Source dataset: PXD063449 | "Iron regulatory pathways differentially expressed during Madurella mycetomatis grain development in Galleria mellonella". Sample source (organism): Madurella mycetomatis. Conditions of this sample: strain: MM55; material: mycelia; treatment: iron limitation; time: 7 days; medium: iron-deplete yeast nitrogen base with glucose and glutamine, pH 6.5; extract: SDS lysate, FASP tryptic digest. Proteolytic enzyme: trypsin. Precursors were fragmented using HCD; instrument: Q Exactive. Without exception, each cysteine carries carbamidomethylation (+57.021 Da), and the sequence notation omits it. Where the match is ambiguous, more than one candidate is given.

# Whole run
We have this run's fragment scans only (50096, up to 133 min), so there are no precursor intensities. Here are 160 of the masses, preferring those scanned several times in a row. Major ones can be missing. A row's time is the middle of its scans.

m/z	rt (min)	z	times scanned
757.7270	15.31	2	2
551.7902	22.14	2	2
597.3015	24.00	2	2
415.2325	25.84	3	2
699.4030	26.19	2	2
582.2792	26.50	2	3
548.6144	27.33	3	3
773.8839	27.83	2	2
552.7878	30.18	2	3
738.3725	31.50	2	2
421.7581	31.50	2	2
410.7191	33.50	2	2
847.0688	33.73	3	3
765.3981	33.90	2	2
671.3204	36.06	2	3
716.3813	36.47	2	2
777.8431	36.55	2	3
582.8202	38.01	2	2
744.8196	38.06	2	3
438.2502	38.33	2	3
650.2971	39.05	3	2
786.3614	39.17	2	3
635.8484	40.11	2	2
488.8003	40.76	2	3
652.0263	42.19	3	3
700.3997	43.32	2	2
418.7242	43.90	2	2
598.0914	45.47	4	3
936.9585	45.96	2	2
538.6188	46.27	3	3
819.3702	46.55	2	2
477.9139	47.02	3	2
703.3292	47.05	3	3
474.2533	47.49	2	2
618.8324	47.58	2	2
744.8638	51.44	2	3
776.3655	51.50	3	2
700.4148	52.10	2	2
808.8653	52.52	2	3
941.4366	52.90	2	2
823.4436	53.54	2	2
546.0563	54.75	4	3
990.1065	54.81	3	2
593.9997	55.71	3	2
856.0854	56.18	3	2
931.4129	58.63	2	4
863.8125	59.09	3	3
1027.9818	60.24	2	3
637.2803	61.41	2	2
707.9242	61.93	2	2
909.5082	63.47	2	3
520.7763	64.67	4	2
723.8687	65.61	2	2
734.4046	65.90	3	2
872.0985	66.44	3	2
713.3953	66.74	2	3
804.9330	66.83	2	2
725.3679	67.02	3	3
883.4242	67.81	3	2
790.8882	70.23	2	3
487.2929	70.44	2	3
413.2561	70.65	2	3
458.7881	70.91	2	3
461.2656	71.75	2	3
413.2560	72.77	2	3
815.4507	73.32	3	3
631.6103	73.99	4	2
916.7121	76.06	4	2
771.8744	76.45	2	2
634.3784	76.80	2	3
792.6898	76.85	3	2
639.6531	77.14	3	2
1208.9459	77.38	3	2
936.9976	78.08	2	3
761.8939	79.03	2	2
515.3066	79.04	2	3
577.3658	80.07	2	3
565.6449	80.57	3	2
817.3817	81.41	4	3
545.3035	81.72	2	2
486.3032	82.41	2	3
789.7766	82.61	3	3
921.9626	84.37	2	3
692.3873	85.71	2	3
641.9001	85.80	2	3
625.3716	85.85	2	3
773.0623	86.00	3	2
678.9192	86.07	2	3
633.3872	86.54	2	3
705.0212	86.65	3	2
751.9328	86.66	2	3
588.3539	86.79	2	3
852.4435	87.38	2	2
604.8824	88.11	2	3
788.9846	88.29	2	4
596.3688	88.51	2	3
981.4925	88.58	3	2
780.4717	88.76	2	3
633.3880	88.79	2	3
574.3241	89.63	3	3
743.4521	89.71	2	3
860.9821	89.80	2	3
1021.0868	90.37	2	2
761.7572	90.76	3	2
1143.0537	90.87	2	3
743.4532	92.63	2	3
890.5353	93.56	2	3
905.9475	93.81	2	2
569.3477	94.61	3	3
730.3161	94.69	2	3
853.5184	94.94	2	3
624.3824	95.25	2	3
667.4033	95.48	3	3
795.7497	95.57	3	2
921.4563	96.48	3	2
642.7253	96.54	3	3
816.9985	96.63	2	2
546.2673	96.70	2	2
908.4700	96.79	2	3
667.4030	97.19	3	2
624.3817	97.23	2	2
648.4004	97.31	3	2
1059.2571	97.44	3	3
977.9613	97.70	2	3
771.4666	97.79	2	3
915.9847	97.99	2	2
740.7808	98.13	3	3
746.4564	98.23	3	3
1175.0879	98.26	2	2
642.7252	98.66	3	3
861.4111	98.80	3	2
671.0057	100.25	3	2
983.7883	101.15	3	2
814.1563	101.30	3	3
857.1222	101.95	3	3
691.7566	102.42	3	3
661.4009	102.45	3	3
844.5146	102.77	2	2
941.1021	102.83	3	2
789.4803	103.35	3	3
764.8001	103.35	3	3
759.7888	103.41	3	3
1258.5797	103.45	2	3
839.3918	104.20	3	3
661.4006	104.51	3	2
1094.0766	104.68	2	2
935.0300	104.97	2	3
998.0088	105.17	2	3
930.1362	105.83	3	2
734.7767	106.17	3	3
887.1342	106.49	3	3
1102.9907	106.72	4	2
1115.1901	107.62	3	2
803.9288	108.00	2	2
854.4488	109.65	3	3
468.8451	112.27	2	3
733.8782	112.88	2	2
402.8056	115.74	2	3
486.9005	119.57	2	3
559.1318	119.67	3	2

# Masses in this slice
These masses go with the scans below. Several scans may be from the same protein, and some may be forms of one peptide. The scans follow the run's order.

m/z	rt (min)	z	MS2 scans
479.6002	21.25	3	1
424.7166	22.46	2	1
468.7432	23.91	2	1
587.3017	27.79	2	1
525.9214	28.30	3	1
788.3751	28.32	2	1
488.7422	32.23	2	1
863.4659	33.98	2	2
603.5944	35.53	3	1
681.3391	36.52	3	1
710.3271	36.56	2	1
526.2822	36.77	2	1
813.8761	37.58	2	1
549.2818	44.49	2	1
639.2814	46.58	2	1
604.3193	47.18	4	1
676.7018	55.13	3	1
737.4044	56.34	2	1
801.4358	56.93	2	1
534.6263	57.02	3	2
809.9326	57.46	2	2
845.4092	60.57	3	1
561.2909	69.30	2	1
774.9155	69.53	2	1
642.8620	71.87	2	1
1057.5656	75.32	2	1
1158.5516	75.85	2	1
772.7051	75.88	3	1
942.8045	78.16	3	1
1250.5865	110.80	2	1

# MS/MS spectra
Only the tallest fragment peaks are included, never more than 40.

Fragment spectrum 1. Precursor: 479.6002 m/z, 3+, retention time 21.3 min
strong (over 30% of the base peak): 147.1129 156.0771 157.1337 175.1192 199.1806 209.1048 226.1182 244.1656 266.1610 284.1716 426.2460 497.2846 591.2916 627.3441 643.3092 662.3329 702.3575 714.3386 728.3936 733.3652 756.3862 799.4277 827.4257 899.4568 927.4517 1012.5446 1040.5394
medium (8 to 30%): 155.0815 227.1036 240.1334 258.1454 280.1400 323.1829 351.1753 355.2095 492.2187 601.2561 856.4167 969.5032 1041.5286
Matched peaks:
- y1 +K, 147.1129
- y2 +H, 284.1716
- y3 +A, 355.2095
- y4 +A, 426.2460
- y5 +A, 497.2846
- b5, 627.3441
- b6 +E, 756.3862
- b7 +A, 827.4257
- y2-H2O, 266.1610
- a2, 199.1806
- a6, 728.3936
- a7, 799.4277
- AAH internal, 280.1400
- AAAH internal, 351.1753
Potential peptides:
* LLERDEALAAAHK (prob. 99%)

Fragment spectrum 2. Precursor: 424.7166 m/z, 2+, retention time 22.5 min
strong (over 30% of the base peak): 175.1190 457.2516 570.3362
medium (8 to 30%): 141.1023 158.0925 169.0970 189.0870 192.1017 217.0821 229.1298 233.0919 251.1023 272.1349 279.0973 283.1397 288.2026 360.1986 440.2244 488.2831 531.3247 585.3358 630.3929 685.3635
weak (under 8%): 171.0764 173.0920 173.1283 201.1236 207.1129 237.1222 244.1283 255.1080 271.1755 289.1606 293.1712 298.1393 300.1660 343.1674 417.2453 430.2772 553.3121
Matched peaks:
- y1 +R, 175.1190
- y2 +N, 289.1606
- y3 +A, 360.1986
- y4 +P, 457.2516
- y4²⁺, 229.1298
- y5 +L, 570.3362
- y6 +D, 685.3635
- b2 +YD, 279.0973
- y1-NH3, 158.0925
- y2-NH3, 272.1349
- y4-NH3, 440.2244
- y5-NH3, 553.3121
- a2, 251.1023
- PA-CO internal, 141.1023
- PA internal, 169.0970
- PAN internal, 283.1397
Potential peptides:
* YDLPANR (prob. 99%)

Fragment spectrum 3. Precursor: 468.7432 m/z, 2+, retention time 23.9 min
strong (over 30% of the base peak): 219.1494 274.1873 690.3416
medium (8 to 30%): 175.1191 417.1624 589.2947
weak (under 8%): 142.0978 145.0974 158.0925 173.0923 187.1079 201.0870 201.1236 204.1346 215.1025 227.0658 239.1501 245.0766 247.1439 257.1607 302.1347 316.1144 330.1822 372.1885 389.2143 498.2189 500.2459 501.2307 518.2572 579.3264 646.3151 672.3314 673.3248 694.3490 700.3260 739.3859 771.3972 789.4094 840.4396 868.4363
Matched peaks:
- y1 +R, 175.1191
- y2 +V, 274.1873
- y3 +D, 389.2143
- y4 +E, 518.2572
- y5 +A, 589.2947
- y6 +T, 690.3416
- y7 +V, 789.4094
- b2 +FV, 247.1439
- y1-NH3, 158.0925
- y2-NH3, 257.1607
- y3-NH3, 372.1885
- y4-H2O, 500.2459
- y4-NH3, 501.2307
- y6-H2O, 672.3314
- y7-H2O, 771.3972
- b3-H2O, 330.1822
- a2, 219.1494
- TA-CO internal, 145.0974
- TA internal, 173.0923
- DV-CO internal, 187.1079
- AE internal, 201.0870
- VT internal, 201.1236
- DV internal, 215.1025
- ED-H2O internal, 227.0658
- ED internal, 245.0766
- TAE internal, 302.1347
- AED internal, 316.1144
- TAED internal, 417.1624
Potential peptides:
* FVTAEDVR (prob. 99%)

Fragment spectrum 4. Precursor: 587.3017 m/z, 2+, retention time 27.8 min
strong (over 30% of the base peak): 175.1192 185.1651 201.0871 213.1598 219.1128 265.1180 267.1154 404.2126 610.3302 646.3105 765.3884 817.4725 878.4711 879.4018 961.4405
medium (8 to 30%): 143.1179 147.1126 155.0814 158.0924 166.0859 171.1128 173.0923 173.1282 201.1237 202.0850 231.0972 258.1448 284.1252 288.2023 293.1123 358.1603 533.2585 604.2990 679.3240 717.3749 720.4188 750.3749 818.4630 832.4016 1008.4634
Matched peaks:
- y1 +K, 147.1126
- y4 +GAE, 404.2126
- y5 +E, 533.2585
- y6 +A, 604.2990
- y7 +L, 717.3749
- y8 +D, 832.4016
- y9 +E, 961.4405
- b2 +VI, 213.1598
- y2-H2O, 258.1448
- a2, 185.1651
- IED internal, 358.1603
Potential peptides:
* VIEDLAEGAEK (prob. 99%)

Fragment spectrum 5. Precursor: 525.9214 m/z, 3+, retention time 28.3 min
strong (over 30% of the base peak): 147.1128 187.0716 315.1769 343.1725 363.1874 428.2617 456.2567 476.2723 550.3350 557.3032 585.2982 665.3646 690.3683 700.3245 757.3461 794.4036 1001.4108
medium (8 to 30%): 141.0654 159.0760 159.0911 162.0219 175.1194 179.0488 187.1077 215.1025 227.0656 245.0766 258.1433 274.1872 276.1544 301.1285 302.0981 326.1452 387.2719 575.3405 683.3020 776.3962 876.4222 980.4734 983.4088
Matched peaks:
- y1 +K, 147.1128
- y2 +E, 276.1544
- y3 +S, 363.1874
- y4 +L, 476.2723
- y5 +V, 575.3405
- y6 +D, 690.3683
- y8 +GE, 876.4222
- b3 +RGE, 343.1725
- b4 +L, 456.2567
- b5 +E, 585.2982
- b6 +D, 700.3245
- b7 +G, 757.3461
- b9 +ED, 1001.4108
- y2-H2O, 258.1433
- b3-NH3, 326.1452
- b6-NH3, 683.3020
- b9-H2O, 983.4088
- a3, 315.1769
- a4, 428.2617
- a5, 557.3032
- GE-CO internal, 159.0760
- GE internal, 187.0716
- DV-CO internal, 187.1077
- DV internal, 215.1025
- ED-H2O internal, 227.0656
- ED internal, 245.0766
- EDG internal, 302.0981
Potential peptides:
* RGELEDGEDVLSEK (prob. 99%)

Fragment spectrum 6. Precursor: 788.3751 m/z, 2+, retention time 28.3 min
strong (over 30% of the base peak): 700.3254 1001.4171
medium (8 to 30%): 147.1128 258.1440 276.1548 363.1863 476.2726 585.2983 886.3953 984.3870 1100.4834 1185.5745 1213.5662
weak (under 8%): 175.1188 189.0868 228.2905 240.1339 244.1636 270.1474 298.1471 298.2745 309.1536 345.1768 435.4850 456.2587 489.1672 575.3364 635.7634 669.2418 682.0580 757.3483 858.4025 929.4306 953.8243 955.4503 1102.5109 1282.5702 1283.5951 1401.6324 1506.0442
The same neutral mass as scan 5, in a different charge state and at about the same time. Shared peaks include scan 5's b6, b7, b9, y1, y2, y3, y4 and y5.
Matched peaks:
- y1 +K, 147.1128
- y2 +E, 276.1548
- y3 +S, 363.1863
- y4 +L, 476.2726
- y5 +V, 575.3364
- b4, 456.2587
- b5 +E, 585.2983
- b6 +D, 700.3254
- b7 +G, 757.3483
- b8 +E, 886.3953
- b9 +D, 1001.4171
- b10 +V, 1100.4834
- b11 +L, 1213.5662
- y2-H2O, 258.1440
- y3-H2O, 345.1768
- y13-H2O, 1401.6324
- b9-NH3, 984.3870
- a11, 1185.5745
Potential peptides:
* RGELEDGEDVLSEK (prob. 99%)

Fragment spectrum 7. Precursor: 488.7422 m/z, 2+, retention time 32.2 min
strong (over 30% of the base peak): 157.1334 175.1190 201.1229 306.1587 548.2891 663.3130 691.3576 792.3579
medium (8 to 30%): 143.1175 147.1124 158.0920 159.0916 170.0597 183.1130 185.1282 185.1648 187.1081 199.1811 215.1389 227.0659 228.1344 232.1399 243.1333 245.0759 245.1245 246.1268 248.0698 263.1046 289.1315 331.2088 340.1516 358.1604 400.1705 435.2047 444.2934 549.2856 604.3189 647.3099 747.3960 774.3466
Matched peaks:
- y1 +R, 175.1190
- y2 +M, 306.1587
- y3 +E, 435.2047
- y4 +L, 548.2891
- y5 +D, 663.3130
- y6 +E, 792.3579
- b2 +AI, 185.1282
- y1-NH3, 158.0920
- y2-NH3, 289.1315
- y6-H2O, 774.3466
- a2, 157.1334
- IE-CO internal, 215.1389
- ED-H2O internal, 227.0659
- IE internal, 243.1333
- ED internal, 245.0759
- IED-H2O internal, 340.1516
- IED internal, 358.1604
Potential peptides:
* AIEDLEMR (prob. 99%)

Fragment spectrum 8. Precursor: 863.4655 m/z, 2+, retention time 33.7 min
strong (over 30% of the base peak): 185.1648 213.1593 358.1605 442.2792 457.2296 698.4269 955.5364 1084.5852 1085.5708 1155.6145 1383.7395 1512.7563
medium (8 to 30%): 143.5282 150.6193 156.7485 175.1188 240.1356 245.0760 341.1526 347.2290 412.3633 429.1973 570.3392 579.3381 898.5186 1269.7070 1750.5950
Matched peaks:
- y1 +R, 175.1188
- y4 +PLG, 442.2792
- y5 +Q, 570.3392
- y6 +K, 698.4269
- y8 +AE, 898.5186
- y9 +G, 955.5364
- y10 +E, 1084.5852
- y11 +A, 1155.6145
- y13 +DL, 1383.7395
- y14 +E, 1512.7563
- b2 +VI, 213.1593
- b4 +ED, 457.2296
- a2, 185.1648
- ED internal, 245.0760
- IED internal, 358.1605
- EDLA internal, 429.1973
Potential peptides:
* VIEDLAEGAEKQPLGR at M+1 (prob. 99%)

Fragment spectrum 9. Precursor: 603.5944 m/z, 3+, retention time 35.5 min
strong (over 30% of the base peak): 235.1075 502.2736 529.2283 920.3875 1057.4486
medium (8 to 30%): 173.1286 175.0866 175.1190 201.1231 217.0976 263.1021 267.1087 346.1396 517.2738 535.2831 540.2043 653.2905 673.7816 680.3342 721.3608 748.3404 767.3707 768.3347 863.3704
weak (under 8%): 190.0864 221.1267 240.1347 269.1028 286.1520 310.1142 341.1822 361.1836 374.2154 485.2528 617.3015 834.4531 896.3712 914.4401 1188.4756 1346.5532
Matched peaks:
- y1 +R, 175.1190
- y3 +AQ, 374.2154
- y4 +Q, 502.2736
- y5 +D, 617.3015
- y6 +M, 748.3404
- y7 +D, 863.3704
- y8 +G, 920.3875
- y9 +H, 1057.4486
- y9²⁺, 529.2283
- y10 +M, 1188.4756
- y12 +SA, 1346.5532
- y12²⁺, 673.7816
- b2 +DF, 263.1021
- y2-NH3, 286.1520
- y4-NH3, 485.2528
- b3-H2O, 346.1396
- a2, 235.1075
- TV-CO internal, 173.1286
- TV internal, 201.1231
- HGD internal, 310.1142
Potential peptides:
* DFTVSAMHGDMDQAQR (prob. 99%)
Further peaks fit a co-eluting peptide: HETGDIDQFSYGVADR (3+, m/z 603.94): b2 267.1087, y3 361.1836, y5 517.2738, b5 540.2043, b6 653.2905, y6 680.3342, y7 767.3707, b8 896.3712, y8 914.4401

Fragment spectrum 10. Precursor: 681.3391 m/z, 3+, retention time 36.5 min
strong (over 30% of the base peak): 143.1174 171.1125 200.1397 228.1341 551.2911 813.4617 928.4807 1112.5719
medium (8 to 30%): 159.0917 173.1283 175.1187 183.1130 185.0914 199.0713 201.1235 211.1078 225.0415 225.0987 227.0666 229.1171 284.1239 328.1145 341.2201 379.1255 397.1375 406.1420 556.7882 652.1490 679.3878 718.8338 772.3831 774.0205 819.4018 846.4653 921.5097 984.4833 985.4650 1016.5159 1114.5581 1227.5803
Matched peaks:
- y7, 813.4617
- y8 +D, 928.4807
- y10 +PS, 1112.5719
- y10²⁺, 556.7882
- y11 +D, 1227.5803
- b2 +GL, 171.1125
- y3-NH3²⁺, 200.1397
- y18-NH3²⁺, 984.4833
- a2, 143.1174
Potential peptides:
* GLVEDTSIDPSDGPDQIRK (prob. 90%)

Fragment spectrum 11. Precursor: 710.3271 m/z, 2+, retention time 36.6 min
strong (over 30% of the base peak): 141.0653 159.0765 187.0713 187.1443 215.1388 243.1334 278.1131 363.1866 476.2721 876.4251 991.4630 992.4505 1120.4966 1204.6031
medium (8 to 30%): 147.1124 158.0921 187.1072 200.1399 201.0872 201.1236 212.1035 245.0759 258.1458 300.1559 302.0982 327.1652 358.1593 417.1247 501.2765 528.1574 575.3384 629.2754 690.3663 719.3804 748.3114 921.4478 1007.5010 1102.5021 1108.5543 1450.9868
Against scan 6, the neutral mass is about 156.10 Da lighter. Shared peaks include scan 6's y1, y3, y4 and y5. Shifted by that mass: scan 6's b4 to 300.1559 (b3 here).
Matched peaks:
- y1 +K, 147.1124
- y3 +SE, 363.1866
- y4 +L, 476.2721
- y5 +V, 575.3384
- y6 +D, 690.3663
- y8 +GE, 876.4251
- y9 +D, 991.4630
- y10 +E, 1120.4966
- b2 +GE, 187.0713
- b3 +L, 300.1559
- y2-H2O, 258.1458
- a2, 159.0765
- LS internal, 201.1236
- EL-CO internal, 215.1388
- EL internal, 243.1334
- ED internal, 245.0759
- EDG internal, 302.0982
- LED internal, 358.1593
- DGED internal, 417.1247
Potential peptides:
* GELEDGEDVLSEK (prob. 99%)

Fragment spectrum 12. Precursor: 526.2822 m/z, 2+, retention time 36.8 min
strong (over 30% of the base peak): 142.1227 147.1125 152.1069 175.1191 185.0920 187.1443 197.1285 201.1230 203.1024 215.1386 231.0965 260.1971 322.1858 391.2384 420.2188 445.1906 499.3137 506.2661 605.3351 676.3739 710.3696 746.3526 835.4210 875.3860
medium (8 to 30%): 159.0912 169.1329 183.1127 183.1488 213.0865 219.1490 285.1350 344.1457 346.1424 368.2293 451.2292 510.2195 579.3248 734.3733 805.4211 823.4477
Matched peaks:
- y1 +R, 175.1191
- y2 +F, 322.1858
- y3 +E, 451.2292
- y4 +K, 579.3248
- y5 +M, 710.3696
- y6 +I, 823.4477
- a2, 201.1230
Potential peptides:
* DLIMKEFR (prob. 99%)

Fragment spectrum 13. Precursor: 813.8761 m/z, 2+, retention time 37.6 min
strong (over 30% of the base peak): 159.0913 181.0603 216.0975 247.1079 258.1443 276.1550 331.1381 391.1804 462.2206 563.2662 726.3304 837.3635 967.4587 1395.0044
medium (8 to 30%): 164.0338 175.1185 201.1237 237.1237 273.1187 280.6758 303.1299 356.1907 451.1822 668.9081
Matched peaks:
- y2 +EK, 276.1550
- y3 +D, 391.1804
- y4 +A, 462.2206
- y5 +T, 563.2662
- y6 +Y, 726.3304
- b2 +SQ, 216.0975
- b3 +S, 303.1299
- y2-H2O, 258.1443
- y7-NH3, 837.3635
- QSG internal, 273.1187
- SGW internal, 331.1381
- NLQ internal, 356.1907
- YTAD internal, 451.1822
- Imm-W, 159.0913
Potential peptides:
* SQSGWNLQYTADEK (prob. 99%)

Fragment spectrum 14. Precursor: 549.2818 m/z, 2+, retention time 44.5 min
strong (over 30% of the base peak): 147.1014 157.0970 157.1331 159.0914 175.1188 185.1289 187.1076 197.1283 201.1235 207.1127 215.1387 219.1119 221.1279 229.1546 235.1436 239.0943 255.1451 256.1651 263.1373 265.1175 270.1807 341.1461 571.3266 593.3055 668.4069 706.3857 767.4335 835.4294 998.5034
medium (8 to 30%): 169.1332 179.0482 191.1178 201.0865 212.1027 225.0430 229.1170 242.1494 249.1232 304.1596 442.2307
Matched peaks:
- y1 +R, 175.1188
- y5, 593.3055
- y6 +L, 706.3857
- y7 +E, 835.4294
- y8 +Y, 998.5034
- b2 +VY, 263.1373
- y2-NH3, 255.1451
- a2, 235.1436
Potential peptides:
* VYELSFSPR (prob. 90%)

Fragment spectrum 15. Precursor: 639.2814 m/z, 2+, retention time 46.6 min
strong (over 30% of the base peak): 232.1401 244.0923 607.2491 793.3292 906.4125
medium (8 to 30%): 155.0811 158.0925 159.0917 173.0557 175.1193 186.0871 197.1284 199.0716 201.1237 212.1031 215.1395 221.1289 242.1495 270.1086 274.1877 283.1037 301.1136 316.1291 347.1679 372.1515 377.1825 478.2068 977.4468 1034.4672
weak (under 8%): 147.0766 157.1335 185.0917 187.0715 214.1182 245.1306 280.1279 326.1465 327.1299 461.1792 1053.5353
Matched peaks:
- y1 +R, 175.1193
- y2 +G, 232.1401
- y3 +D, 347.1679
- y4 +M, 478.2068
- y5 +E, 607.2491
- y6 +W, 793.3292
- y7 +L, 906.4125
- y8 +A, 977.4468
- y9 +G, 1034.4672
- b3 +GAD, 244.0923
- b4 +G, 301.1136
- b5 +A, 372.1515
- y1-NH3, 158.0925
- y4-NH3, 461.1792
- b4-H2O, 283.1037
- DG internal, 173.0557
- AD internal, 187.0715
- GAL internal, 242.1495
- WE internal, 316.1291
- Imm-W, 159.0917
Potential peptides:
* GADGALWEMDGR (prob. 99%)

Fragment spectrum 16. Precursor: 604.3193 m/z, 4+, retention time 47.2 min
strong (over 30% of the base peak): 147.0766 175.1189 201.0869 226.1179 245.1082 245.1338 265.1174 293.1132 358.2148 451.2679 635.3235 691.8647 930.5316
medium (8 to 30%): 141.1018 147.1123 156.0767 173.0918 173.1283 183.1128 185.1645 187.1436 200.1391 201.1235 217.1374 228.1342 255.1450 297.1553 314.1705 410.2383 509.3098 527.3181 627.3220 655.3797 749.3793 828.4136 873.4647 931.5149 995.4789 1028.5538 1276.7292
Matched peaks:
- y1 +R, 175.1189
- y10²⁺, 635.3235
- y11²⁺ +L, 691.8647
- y12²⁺ +D, 749.3793
- b2 +QV, 228.1342
- b5 +SLV, 527.3181
- b3-H2O, 297.1553
- b4-H2O, 410.2383
- b5-H2O, 509.3098
- a2, 200.1391
Potential peptides:
* QVSLVINYDLPANRENYIHR (prob. 90%)

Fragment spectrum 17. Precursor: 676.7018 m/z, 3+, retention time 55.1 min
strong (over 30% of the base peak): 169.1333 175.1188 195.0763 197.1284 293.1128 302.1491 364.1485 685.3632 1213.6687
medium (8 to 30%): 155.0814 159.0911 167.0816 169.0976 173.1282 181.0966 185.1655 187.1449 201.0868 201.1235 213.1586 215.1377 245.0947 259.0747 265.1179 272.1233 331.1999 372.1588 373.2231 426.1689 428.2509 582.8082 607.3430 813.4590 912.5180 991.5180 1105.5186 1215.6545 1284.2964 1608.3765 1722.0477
Matched peaks:
- y1 +R, 175.1188
- y6, 685.3632
- y7 +K, 813.4590
- y8 +V, 912.5180
- y11 +PGF, 1213.6687
- y11²⁺, 607.3430
- b12, 1215.6545
- PGF internal, 302.1491
- YEA internal, 364.1485
Potential peptides:
* AAPVYEALPGFVKPEGNLR (prob. 90%)

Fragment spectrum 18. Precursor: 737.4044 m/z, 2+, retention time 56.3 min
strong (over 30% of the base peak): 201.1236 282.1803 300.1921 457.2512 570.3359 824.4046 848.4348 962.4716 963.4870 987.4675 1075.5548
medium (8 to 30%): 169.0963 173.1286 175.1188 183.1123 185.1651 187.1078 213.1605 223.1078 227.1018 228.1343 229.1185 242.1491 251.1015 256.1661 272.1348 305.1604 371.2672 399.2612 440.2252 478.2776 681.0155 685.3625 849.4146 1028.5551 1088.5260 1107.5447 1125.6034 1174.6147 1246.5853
Against scan 2, this peptide measures about 625.38 Da heavier. The peaks in common include scan 2's y1, y4, y5 and y6.
Matched peaks:
- y1 +R, 175.1188
- y4 +PAN, 457.2512
- y5 +L, 570.3359
- y6 +D, 685.3625
- y7 +Y, 848.4348
- y8 +N, 962.4716
- y9 +I, 1075.5548
- y10 +V, 1174.6147
- b2 +VS, 187.1078
- b3 +L, 300.1921
- b4 +V, 399.2612
- y2-NH3, 272.1348
- y4-NH3, 440.2252
- b2-H2O, 169.0963
- b3-H2O, 282.1803
- a4, 371.2672
- SL-CO internal, 173.1286
- SL-H2O internal, 183.1123
- LV-CO internal, 185.1651
- SL internal, 201.1236
- LV internal, 213.1605
- IN internal, 228.1343
- DL internal, 229.1185
Potential peptides:
* VSLVINYDLPANR (prob. 99%)

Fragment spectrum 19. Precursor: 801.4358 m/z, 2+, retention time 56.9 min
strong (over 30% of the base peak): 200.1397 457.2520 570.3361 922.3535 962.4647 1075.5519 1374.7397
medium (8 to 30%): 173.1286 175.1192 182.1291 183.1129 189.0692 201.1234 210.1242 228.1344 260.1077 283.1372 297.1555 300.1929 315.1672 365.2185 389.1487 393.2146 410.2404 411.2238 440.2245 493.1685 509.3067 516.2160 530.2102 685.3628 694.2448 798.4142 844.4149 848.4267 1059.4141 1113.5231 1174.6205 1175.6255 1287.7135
Against scan 18, this peptide measures about 128.06 Da heavier. Recurring here: that scan's y1, y4, y5, y6, y7, y8, y9 and y10. Shifted by that mass: scan 18's b2 to 315.1672 (b3 here).
Matched peaks:
- y1 +R, 175.1192
- y4 +PAN, 457.2520
- y5 +L, 570.3361
- y6 +D, 685.3628
- y7 +Y, 848.4267
- y8 +N, 962.4647
- y9 +I, 1075.5519
- y10 +V, 1174.6205
- y11 +L, 1287.7135
- y12 +S, 1374.7397
- b2 +QV, 228.1344
- b3 +S, 315.1672
- y4-NH3, 440.2245
- b2-H2O, 210.1242
- b3-H2O, 297.1555
- b4-H2O, 410.2404
- b4-NH3, 411.2238
- b5-H2O, 509.3067
- a2, 200.1397
- SL-CO internal, 173.1286
- SL-H2O internal, 183.1129
- SL internal, 201.1234
- VSL internal, 300.1929
- y10 isotope, 1175.6255
Potential peptides:
* QVSLVINYDLPANR (prob. 99%)

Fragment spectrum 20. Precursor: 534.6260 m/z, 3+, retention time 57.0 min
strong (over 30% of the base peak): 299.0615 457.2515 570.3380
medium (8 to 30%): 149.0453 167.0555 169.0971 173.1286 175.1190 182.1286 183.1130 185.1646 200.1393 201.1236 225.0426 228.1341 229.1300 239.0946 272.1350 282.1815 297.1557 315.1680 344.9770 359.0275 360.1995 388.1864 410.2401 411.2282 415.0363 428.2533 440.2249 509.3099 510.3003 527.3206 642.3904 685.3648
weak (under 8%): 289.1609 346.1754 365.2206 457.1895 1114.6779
Same neutral mass as scan 19, at another charge and at about the same time. The peaks in common include that scan's b2, b3, y1, y4, y5 and y6.
Matched peaks:
- y1 +R, 175.1190
- y2 +N, 289.1609
- y3 +A, 360.1995
- y4 +P, 457.2515
- y4²⁺, 229.1300
- y5 +L, 570.3380
- y6 +D, 685.3648
- b2 +QV, 228.1341
- b3 +S, 315.1680
- b4 +L, 428.2533
- b5 +V, 527.3206
- y2-NH3, 272.1350
- y4-NH3, 440.2249
- b3-H2O, 297.1557
- b4-H2O, 410.2401
- b4-NH3, 411.2282
- b5-H2O, 509.3099
- b5-NH3, 510.3003
- a2, 200.1393
- PA internal, 169.0971
- SL-CO internal, 173.1286
- SL-H2O internal, 183.1130
- SL internal, 201.1236
- LPA internal, 282.1815
Potential peptides:
* QVSLVINYDLPANR (prob. 99%)

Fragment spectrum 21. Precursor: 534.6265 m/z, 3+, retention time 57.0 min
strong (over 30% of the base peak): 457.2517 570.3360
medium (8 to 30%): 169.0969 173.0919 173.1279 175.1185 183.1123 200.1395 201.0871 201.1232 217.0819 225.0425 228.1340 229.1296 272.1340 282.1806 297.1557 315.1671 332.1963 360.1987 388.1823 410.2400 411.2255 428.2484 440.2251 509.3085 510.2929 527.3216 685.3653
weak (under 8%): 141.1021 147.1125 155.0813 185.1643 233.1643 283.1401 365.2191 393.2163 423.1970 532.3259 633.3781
Same neutral mass as scan 19, at another charge and at about the same time. Shared peaks include that scan's b2, b3, y1, y4, y5 and y6.
Matched peaks:
- y1 +R, 175.1185
- y3 +AN, 360.1987
- y4 +P, 457.2517
- y4²⁺, 229.1296
- y5 +L, 570.3360
- y6 +D, 685.3653
- b2 +QV, 228.1340
- b3 +S, 315.1671
- b4 +L, 428.2484
- b5 +V, 527.3216
- y2-NH3, 272.1340
- y4-NH3, 440.2251
- b3-H2O, 297.1557
- b4-H2O, 410.2400
- b4-NH3, 411.2255
- b5-H2O, 509.3085
- b5-NH3, 510.2929
- a2, 200.1395
- PA-CO internal, 141.1021
- PA internal, 169.0969
- SL-CO internal, 173.1279
- SL-H2O internal, 183.1123
- SL internal, 201.1232
- LPA internal, 282.1806
- PAN internal, 283.1401
Potential peptides:
* QVSLVINYDLPANR (prob. 99%)

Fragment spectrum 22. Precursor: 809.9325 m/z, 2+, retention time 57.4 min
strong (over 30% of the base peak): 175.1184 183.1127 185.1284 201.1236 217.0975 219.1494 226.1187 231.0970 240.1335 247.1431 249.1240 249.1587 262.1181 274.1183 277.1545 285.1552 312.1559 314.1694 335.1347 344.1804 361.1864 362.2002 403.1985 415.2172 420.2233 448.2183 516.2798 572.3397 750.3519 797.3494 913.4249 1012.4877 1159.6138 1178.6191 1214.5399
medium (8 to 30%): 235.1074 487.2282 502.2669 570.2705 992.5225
Matched peaks:
- y3 +SQK, 362.2002
- y5 +PI, 572.3397
- y10, 1159.6138
- b2 +VF, 247.1431
- b3 +N, 361.1864
- a2, 219.1494
- PQFN internal, 487.2282
Potential peptides:
* VFNVPQFNTPISQK (prob. 90%)

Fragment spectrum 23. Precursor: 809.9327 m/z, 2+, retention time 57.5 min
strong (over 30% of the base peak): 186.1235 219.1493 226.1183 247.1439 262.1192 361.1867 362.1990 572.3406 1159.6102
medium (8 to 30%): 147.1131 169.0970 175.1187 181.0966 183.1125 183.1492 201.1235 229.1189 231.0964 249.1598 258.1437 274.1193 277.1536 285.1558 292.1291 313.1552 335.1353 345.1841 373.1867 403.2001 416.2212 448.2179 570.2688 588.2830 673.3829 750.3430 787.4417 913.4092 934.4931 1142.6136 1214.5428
Same precursor as scan 22 and at about the same time. Shared peaks include scan 22's b2, b3, y3, y5 and y10.
Matched peaks:
- y1 +K, 147.1131
- y3 +SQ, 362.1990
- y5 +PI, 572.3406
- y6 +T, 673.3829
- y7 +N, 787.4417
- y8 +F, 934.4931
- y10 +PQ, 1159.6102
- b2 +VF, 247.1439
- b3 +N, 361.1867
- y2-NH3, 258.1437
- a2, 219.1493
- IS-H2O internal, 183.1125
- IS internal, 201.1235
- PQ internal, 226.1183
- FN internal, 262.1192
- PQF internal, 373.1867
Potential peptides:
* VFNVPQFNTPISQK (prob. 99%)

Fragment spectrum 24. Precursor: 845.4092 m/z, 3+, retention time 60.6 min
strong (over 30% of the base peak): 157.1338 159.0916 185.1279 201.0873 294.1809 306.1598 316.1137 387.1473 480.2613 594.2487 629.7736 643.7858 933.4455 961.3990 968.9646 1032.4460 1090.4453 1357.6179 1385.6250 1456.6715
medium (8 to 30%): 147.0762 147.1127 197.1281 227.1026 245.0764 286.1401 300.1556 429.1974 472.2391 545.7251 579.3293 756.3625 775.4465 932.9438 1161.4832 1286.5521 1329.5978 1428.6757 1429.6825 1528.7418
Matched peaks:
- y1 +K, 147.1127
- y2 +F, 294.1809
- y3 +W, 480.2613
- y4 +V, 579.3293
- y6 +PV, 775.4465
- y16²⁺, 932.9438
- b2 +LA, 185.1279
- b4 +ED, 429.1974
- a2, 157.1338
- DAV internal, 286.1401
- AED internal, 316.1137
- AEDA internal, 387.1473
- Imm-W, 159.0916
- y16²⁺ isotope, 933.4455
Potential peptides:
* LAEDAVAPEYAGRGDDEPVVWFK (prob. 90%)

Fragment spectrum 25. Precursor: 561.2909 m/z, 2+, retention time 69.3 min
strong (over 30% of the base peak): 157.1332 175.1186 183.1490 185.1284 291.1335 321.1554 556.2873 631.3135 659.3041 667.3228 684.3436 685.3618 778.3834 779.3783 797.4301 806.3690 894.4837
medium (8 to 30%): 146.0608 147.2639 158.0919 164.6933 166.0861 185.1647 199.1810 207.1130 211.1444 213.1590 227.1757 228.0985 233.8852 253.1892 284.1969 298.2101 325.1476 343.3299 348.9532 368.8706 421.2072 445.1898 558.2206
Matched peaks:
- y1 +R, 175.1186
- y4 +FAY, 556.2873
- y5 +Q, 684.3436
- y6 +L, 797.4301
- y7 +P, 894.4837
- b2 +(ac)-AN, 228.0985
- b3 +P, 325.1476
- y1-NH3, 158.0919
- y2-NH3, 321.1554
- y5-NH3, 667.3228
- b4-NH3, 421.2072
- PL-CO internal, 183.1490
- PL internal, 211.1444
Potential peptides:
* (ac)-ANPLQFAYR (prob. 99%)

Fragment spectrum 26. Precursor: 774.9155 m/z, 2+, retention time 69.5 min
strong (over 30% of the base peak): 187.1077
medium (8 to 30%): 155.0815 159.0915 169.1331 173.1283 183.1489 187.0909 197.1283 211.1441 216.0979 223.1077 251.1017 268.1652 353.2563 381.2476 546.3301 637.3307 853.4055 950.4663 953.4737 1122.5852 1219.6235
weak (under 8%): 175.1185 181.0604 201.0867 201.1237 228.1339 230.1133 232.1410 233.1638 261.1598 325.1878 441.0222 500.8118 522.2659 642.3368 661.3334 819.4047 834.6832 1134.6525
Matched peaks: none
Potential peptides: unidentified

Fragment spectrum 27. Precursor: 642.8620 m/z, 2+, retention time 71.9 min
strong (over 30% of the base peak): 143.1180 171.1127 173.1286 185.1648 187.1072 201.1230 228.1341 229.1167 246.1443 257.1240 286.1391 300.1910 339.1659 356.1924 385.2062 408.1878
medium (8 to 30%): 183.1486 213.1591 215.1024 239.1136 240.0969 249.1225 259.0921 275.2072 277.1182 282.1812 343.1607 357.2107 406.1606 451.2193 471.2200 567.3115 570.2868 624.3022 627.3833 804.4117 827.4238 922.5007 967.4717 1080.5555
Matched peaks:
- y2 +IN, 246.1443
- b2 +GI, 171.1127
- b3 +D, 286.1391
- b4 +V, 385.2062
- b8, 827.4238
- y2-H2O, 228.1341
- y2-NH3, 229.1167
- b6-NH3, 624.3022
- b9-H2O, 922.5007
- a2, 143.1180
- a4, 357.2107
- VSL-H2O internal, 282.1812
- VSL internal, 300.1910
- DVQ internal, 343.1607
- VQQ internal, 356.1924
- DVQQ internal, 471.2200
Potential peptides:
* GIDVQQVSLVIN (prob. 85%)
* something unlisted (prob. 15%)

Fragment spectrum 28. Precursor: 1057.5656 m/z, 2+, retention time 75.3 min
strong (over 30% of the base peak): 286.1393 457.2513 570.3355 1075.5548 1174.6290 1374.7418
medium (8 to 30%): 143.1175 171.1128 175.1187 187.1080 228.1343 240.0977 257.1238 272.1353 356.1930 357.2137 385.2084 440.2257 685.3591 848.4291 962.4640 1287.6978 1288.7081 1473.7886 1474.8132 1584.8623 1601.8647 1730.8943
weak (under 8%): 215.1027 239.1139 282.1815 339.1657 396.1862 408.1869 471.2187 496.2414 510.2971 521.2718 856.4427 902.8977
Relative to scan 21, the neutral mass is about 512.26 Da heavier. The peaks in common include that scan's y1, y4, y5 and y6.
Matched peaks:
- y1 +R, 175.1187
- y4 +PAN, 457.2513
- y5 +L, 570.3355
- y6 +D, 685.3591
- y7 +Y, 848.4291
- y8 +N, 962.4640
- y9 +I, 1075.5548
- y10 +V, 1174.6290
- y11 +L, 1287.6978
- y12 +S, 1374.7418
- y13 +V, 1473.7886
- y14 +Q, 1601.8647
- b2 +GI, 171.1128
- b3 +D, 286.1393
- b4 +V, 385.2084
- y2-NH3, 272.1353
- y4-NH3, 440.2257
- b5-NH3, 496.2414
- a2, 143.1175
- a4, 357.2137
- VS internal, 187.1080
- DV internal, 215.1027
- VQ internal, 228.1343
- QQ internal, 257.1238
- LPA internal, 282.1815
- VQQ internal, 356.1930
- DVQQ internal, 471.2187
- y11 isotope, 1288.7081
Potential peptides:
* GIDVQQVSLVINYDLPANR (prob. 99%)

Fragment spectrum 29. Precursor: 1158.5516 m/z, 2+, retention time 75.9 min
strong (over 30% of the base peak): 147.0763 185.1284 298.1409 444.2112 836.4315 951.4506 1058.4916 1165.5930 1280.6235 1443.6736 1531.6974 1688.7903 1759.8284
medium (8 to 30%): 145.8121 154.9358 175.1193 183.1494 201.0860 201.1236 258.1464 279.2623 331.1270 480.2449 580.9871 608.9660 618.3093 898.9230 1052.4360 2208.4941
Matched peaks:
- y1 +R, 175.1193
- y8, 836.4315
- y9 +D, 951.4506
- y11 +TL, 1165.5930
- y12 +D, 1280.6235
- y13 +Y, 1443.6736
- y16 +GTS, 1688.7903
- y17 +A, 1759.8284
- b2 +AI, 185.1284
- b5 +DSG, 444.2112
- EA internal, 201.0860
- SGL internal, 258.1464
Potential peptides:
* AIDSGLAGTSYDTLDAFTEAAAR (prob. 99%)

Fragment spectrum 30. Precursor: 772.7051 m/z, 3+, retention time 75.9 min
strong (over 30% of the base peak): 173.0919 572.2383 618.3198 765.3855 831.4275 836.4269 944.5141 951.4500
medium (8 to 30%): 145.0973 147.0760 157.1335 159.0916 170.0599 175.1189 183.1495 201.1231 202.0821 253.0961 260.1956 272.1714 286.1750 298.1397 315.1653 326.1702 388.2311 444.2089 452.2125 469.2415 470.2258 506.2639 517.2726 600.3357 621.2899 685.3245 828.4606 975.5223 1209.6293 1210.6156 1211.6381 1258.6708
The same neutral mass as scan 29, at another charge and at about the same time. The peaks in common include that scan's b5, y1, y8 and y9.
Matched peaks:
- y1 +R, 175.1189
- y4 +AAA, 388.2311
- y5 +E, 517.2726
- y6 +T, 618.3198
- y7 +F, 765.3855
- y8 +A, 836.4269
- y9 +D, 951.4500
- b5, 444.2089
- a2, 157.1335
Potential peptides:
* AIDSGLAGTSYDTLDAFTEAAAR (prob. 90%)

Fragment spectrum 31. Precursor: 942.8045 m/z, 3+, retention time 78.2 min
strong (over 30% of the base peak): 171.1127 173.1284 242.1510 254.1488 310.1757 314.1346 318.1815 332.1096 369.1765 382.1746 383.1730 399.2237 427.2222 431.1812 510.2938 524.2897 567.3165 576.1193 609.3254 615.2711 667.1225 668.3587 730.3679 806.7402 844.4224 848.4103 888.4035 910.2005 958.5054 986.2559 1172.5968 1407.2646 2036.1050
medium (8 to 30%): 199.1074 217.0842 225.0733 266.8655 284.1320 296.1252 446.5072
Matched peaks:
- y2 +YK, 310.1757
- y4 +TV, 510.2938
- y5 +G, 567.3165
- y6 +Y, 730.3679
- y7 +N, 844.4224
- y10 +NTI, 1172.5968
- b4, 399.2237
- b6-H2O, 609.3254
- a2, 173.1284
- LAG internal, 242.1510
- PTD-H2O internal, 296.1252
- PTD internal, 314.1346
- TDD internal, 332.1096
- LPTD internal, 427.2222
- TDDV internal, 431.1812
- PTDIQL internal, 668.3587
Potential peptides:
* SLPTDIQLAGETDDVVNTINYGTVYK (prob. 90%)

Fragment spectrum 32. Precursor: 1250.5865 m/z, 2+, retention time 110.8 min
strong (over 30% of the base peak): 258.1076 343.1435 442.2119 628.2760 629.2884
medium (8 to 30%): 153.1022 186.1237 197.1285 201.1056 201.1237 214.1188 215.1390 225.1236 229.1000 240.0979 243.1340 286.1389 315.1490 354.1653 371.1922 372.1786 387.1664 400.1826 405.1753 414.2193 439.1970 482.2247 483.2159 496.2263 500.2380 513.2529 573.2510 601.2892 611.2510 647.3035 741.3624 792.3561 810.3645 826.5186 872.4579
Matched peaks:
- y8, 872.4579
- b2 +EI, 243.1340
- b3 +E, 372.1786
- b4 +Q, 500.2380
- b5 +F, 647.3035
- b6 +Y, 810.3645
- b2-H2O, 225.1236
- b3-H2O, 354.1653
- b4-H2O, 482.2247
- b4-NH3, 483.2159
- b5-H2O, 629.2884
- b6-H2O, 792.3561
- a2, 215.1390
- VAD internal, 286.1389
- PMN internal, 343.1435
- IEQ internal, 371.1922
- EQF-H2O internal, 387.1664
- NVAD internal, 400.1826
- EQF internal, 405.1753
- QFY internal, 439.1970
- PMNV internal, 442.2119
- PMNVA internal, 513.2529
- PMNVAD internal, 628.2760
Potential peptides:
* EIEQFYSTQIEEMPMNVADLI (prob. 90%)

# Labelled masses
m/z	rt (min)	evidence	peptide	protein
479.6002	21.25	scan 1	LLERDEALAAAHK	Ubiquitin carboxyl-terminal hydrolase (A0A175W878)
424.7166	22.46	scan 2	YDLPANR	ATP-dependent RNA helicase eIF4A (A0A175VR56)
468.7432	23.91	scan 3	FVTAEDVR	ATP-dependent RNA helicase eIF4A (A0A175VR56)
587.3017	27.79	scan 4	VIEDLAEGAEK	Eukaryotic translation initiation factor 2A (A0A175WFX9)
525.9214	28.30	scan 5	RGELEDGEDVLSEK	Ubiquitin carboxyl-terminal hydrolase (A0A175W878)
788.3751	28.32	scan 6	RGELEDGEDVLSEK	Ubiquitin carboxyl-terminal hydrolase (A0A175W878)
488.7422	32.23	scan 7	AIEDLEMR	Eukaryotic translation initiation factor 2A (A0A175WFX9)
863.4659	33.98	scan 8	VIEDLAEGAEKQPLGR at M+1	Eukaryotic translation initiation factor 2A (A0A175WFX9)
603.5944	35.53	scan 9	DFTVSAMHGDMDQAQR	ATP-dependent RNA helicase eIF4A (A0A175VR56)
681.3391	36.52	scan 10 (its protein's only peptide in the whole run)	GLVEDTSIDPSDGPDQIRK	Non-homologous end-joining factor 1 (A0A175WB04) (rests on one peptide)
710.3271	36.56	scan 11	GELEDGEDVLSEK	Ubiquitin carboxyl-terminal hydrolase (A0A175W878)
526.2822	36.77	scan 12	DLIMKEFR	ATP-dependent RNA helicase eIF4A (A0A175VR56)
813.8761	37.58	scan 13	SQSGWNLQYTADEK	Eukaryotic translation initiation factor 2A (A0A175WFX9)
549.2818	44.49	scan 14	VYELSFSPR	Eukaryotic translation initiation factor 2A (A0A175WFX9)
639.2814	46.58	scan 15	GADGALWEMDGR	Ubiquitin carboxyl-terminal hydrolase (A0A175W878)
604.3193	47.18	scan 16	QVSLVINYDLPANRENYIHR	ATP-dependent RNA helicase eIF4A (A0A175VR56)
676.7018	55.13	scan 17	AAPVYEALPGFVKPEGNLR	Eukaryotic translation initiation factor 2A (A0A175WFX9)
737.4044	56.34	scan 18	VSLVINYDLPANR	ATP-dependent RNA helicase eIF4A (A0A175VR56)
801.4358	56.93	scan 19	QVSLVINYDLPANR	ATP-dependent RNA helicase eIF4A (A0A175VR56)
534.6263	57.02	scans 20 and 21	QVSLVINYDLPANR	ATP-dependent RNA helicase eIF4A (A0A175VR56)
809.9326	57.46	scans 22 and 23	VFNVPQFNTPISQK	Eukaryotic translation initiation factor 2A (A0A175WFX9)
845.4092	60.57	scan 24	LAEDAVAPEYAGRGDDEPVVWFK	Ubiquitin carboxyl-terminal hydrolase (A0A175W878)
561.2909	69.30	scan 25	(ac)-ANPLQFAYR	Eukaryotic translation initiation factor 2A (A0A175WFX9)
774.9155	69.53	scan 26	unknown	-
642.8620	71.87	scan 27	GIDVQQVSLVIN	ATP-dependent RNA helicase eIF4A (A0A175VR56)
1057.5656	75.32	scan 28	GIDVQQVSLVINYDLPANR	ATP-dependent RNA helicase eIF4A (A0A175VR56)
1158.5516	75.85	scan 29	AIDSGLAGTSYDTLDAFTEAAAR	dihydroneopterin aldolase (A0A175VRK2)
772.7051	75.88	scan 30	AIDSGLAGTSYDTLDAFTEAAAR	dihydroneopterin aldolase (A0A175VRK2)
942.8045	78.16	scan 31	SLPTDIQLAGETDDVVNTINYGTVYK	dihydroneopterin aldolase (A0A175VRK2)
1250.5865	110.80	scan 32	EIEQFYSTQIEEMPMNVADLI	ATP-dependent RNA helicase eIF4A (A0A175VR56)

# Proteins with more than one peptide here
- Scans 1, 5, 6, 11, 15 and 24: 5 peptides of Ubiquitin carboxyl-terminal hydrolase (MMYC01_204823, A0A175W878). These scans cover residues 84-106, 155-167, 194-205 and 212-225 of its 254 residues.
- Scans 2, 3, 9, 12, 16, 18, 19, 20, 21, 27, 28 and 32: 10 peptides of ATP-dependent RNA helicase eIF4A (MMYC01_208751, A0A175VR56). These scans cover residues 287-310, 326-350, 366-373 and 377-397 of its 397 residues.
- Scans 4, 7, 8, 13, 14, 17, 22, 23 and 25: 8 peptides of Eukaryotic translation initiation factor 2A (MMYC01_201328, A0A175WFX9). These scans cover residues 2-10, 20-38, 76-84, 111-126, 131-144, 203-216 and 645-652 of its 685 residues.
- Scans 29, 30 and 31: 2 peptides of dihydroneopterin aldolase (MMYC01_208281, A0A175VRK2). These scans cover residues 34-82 of its 243 residues.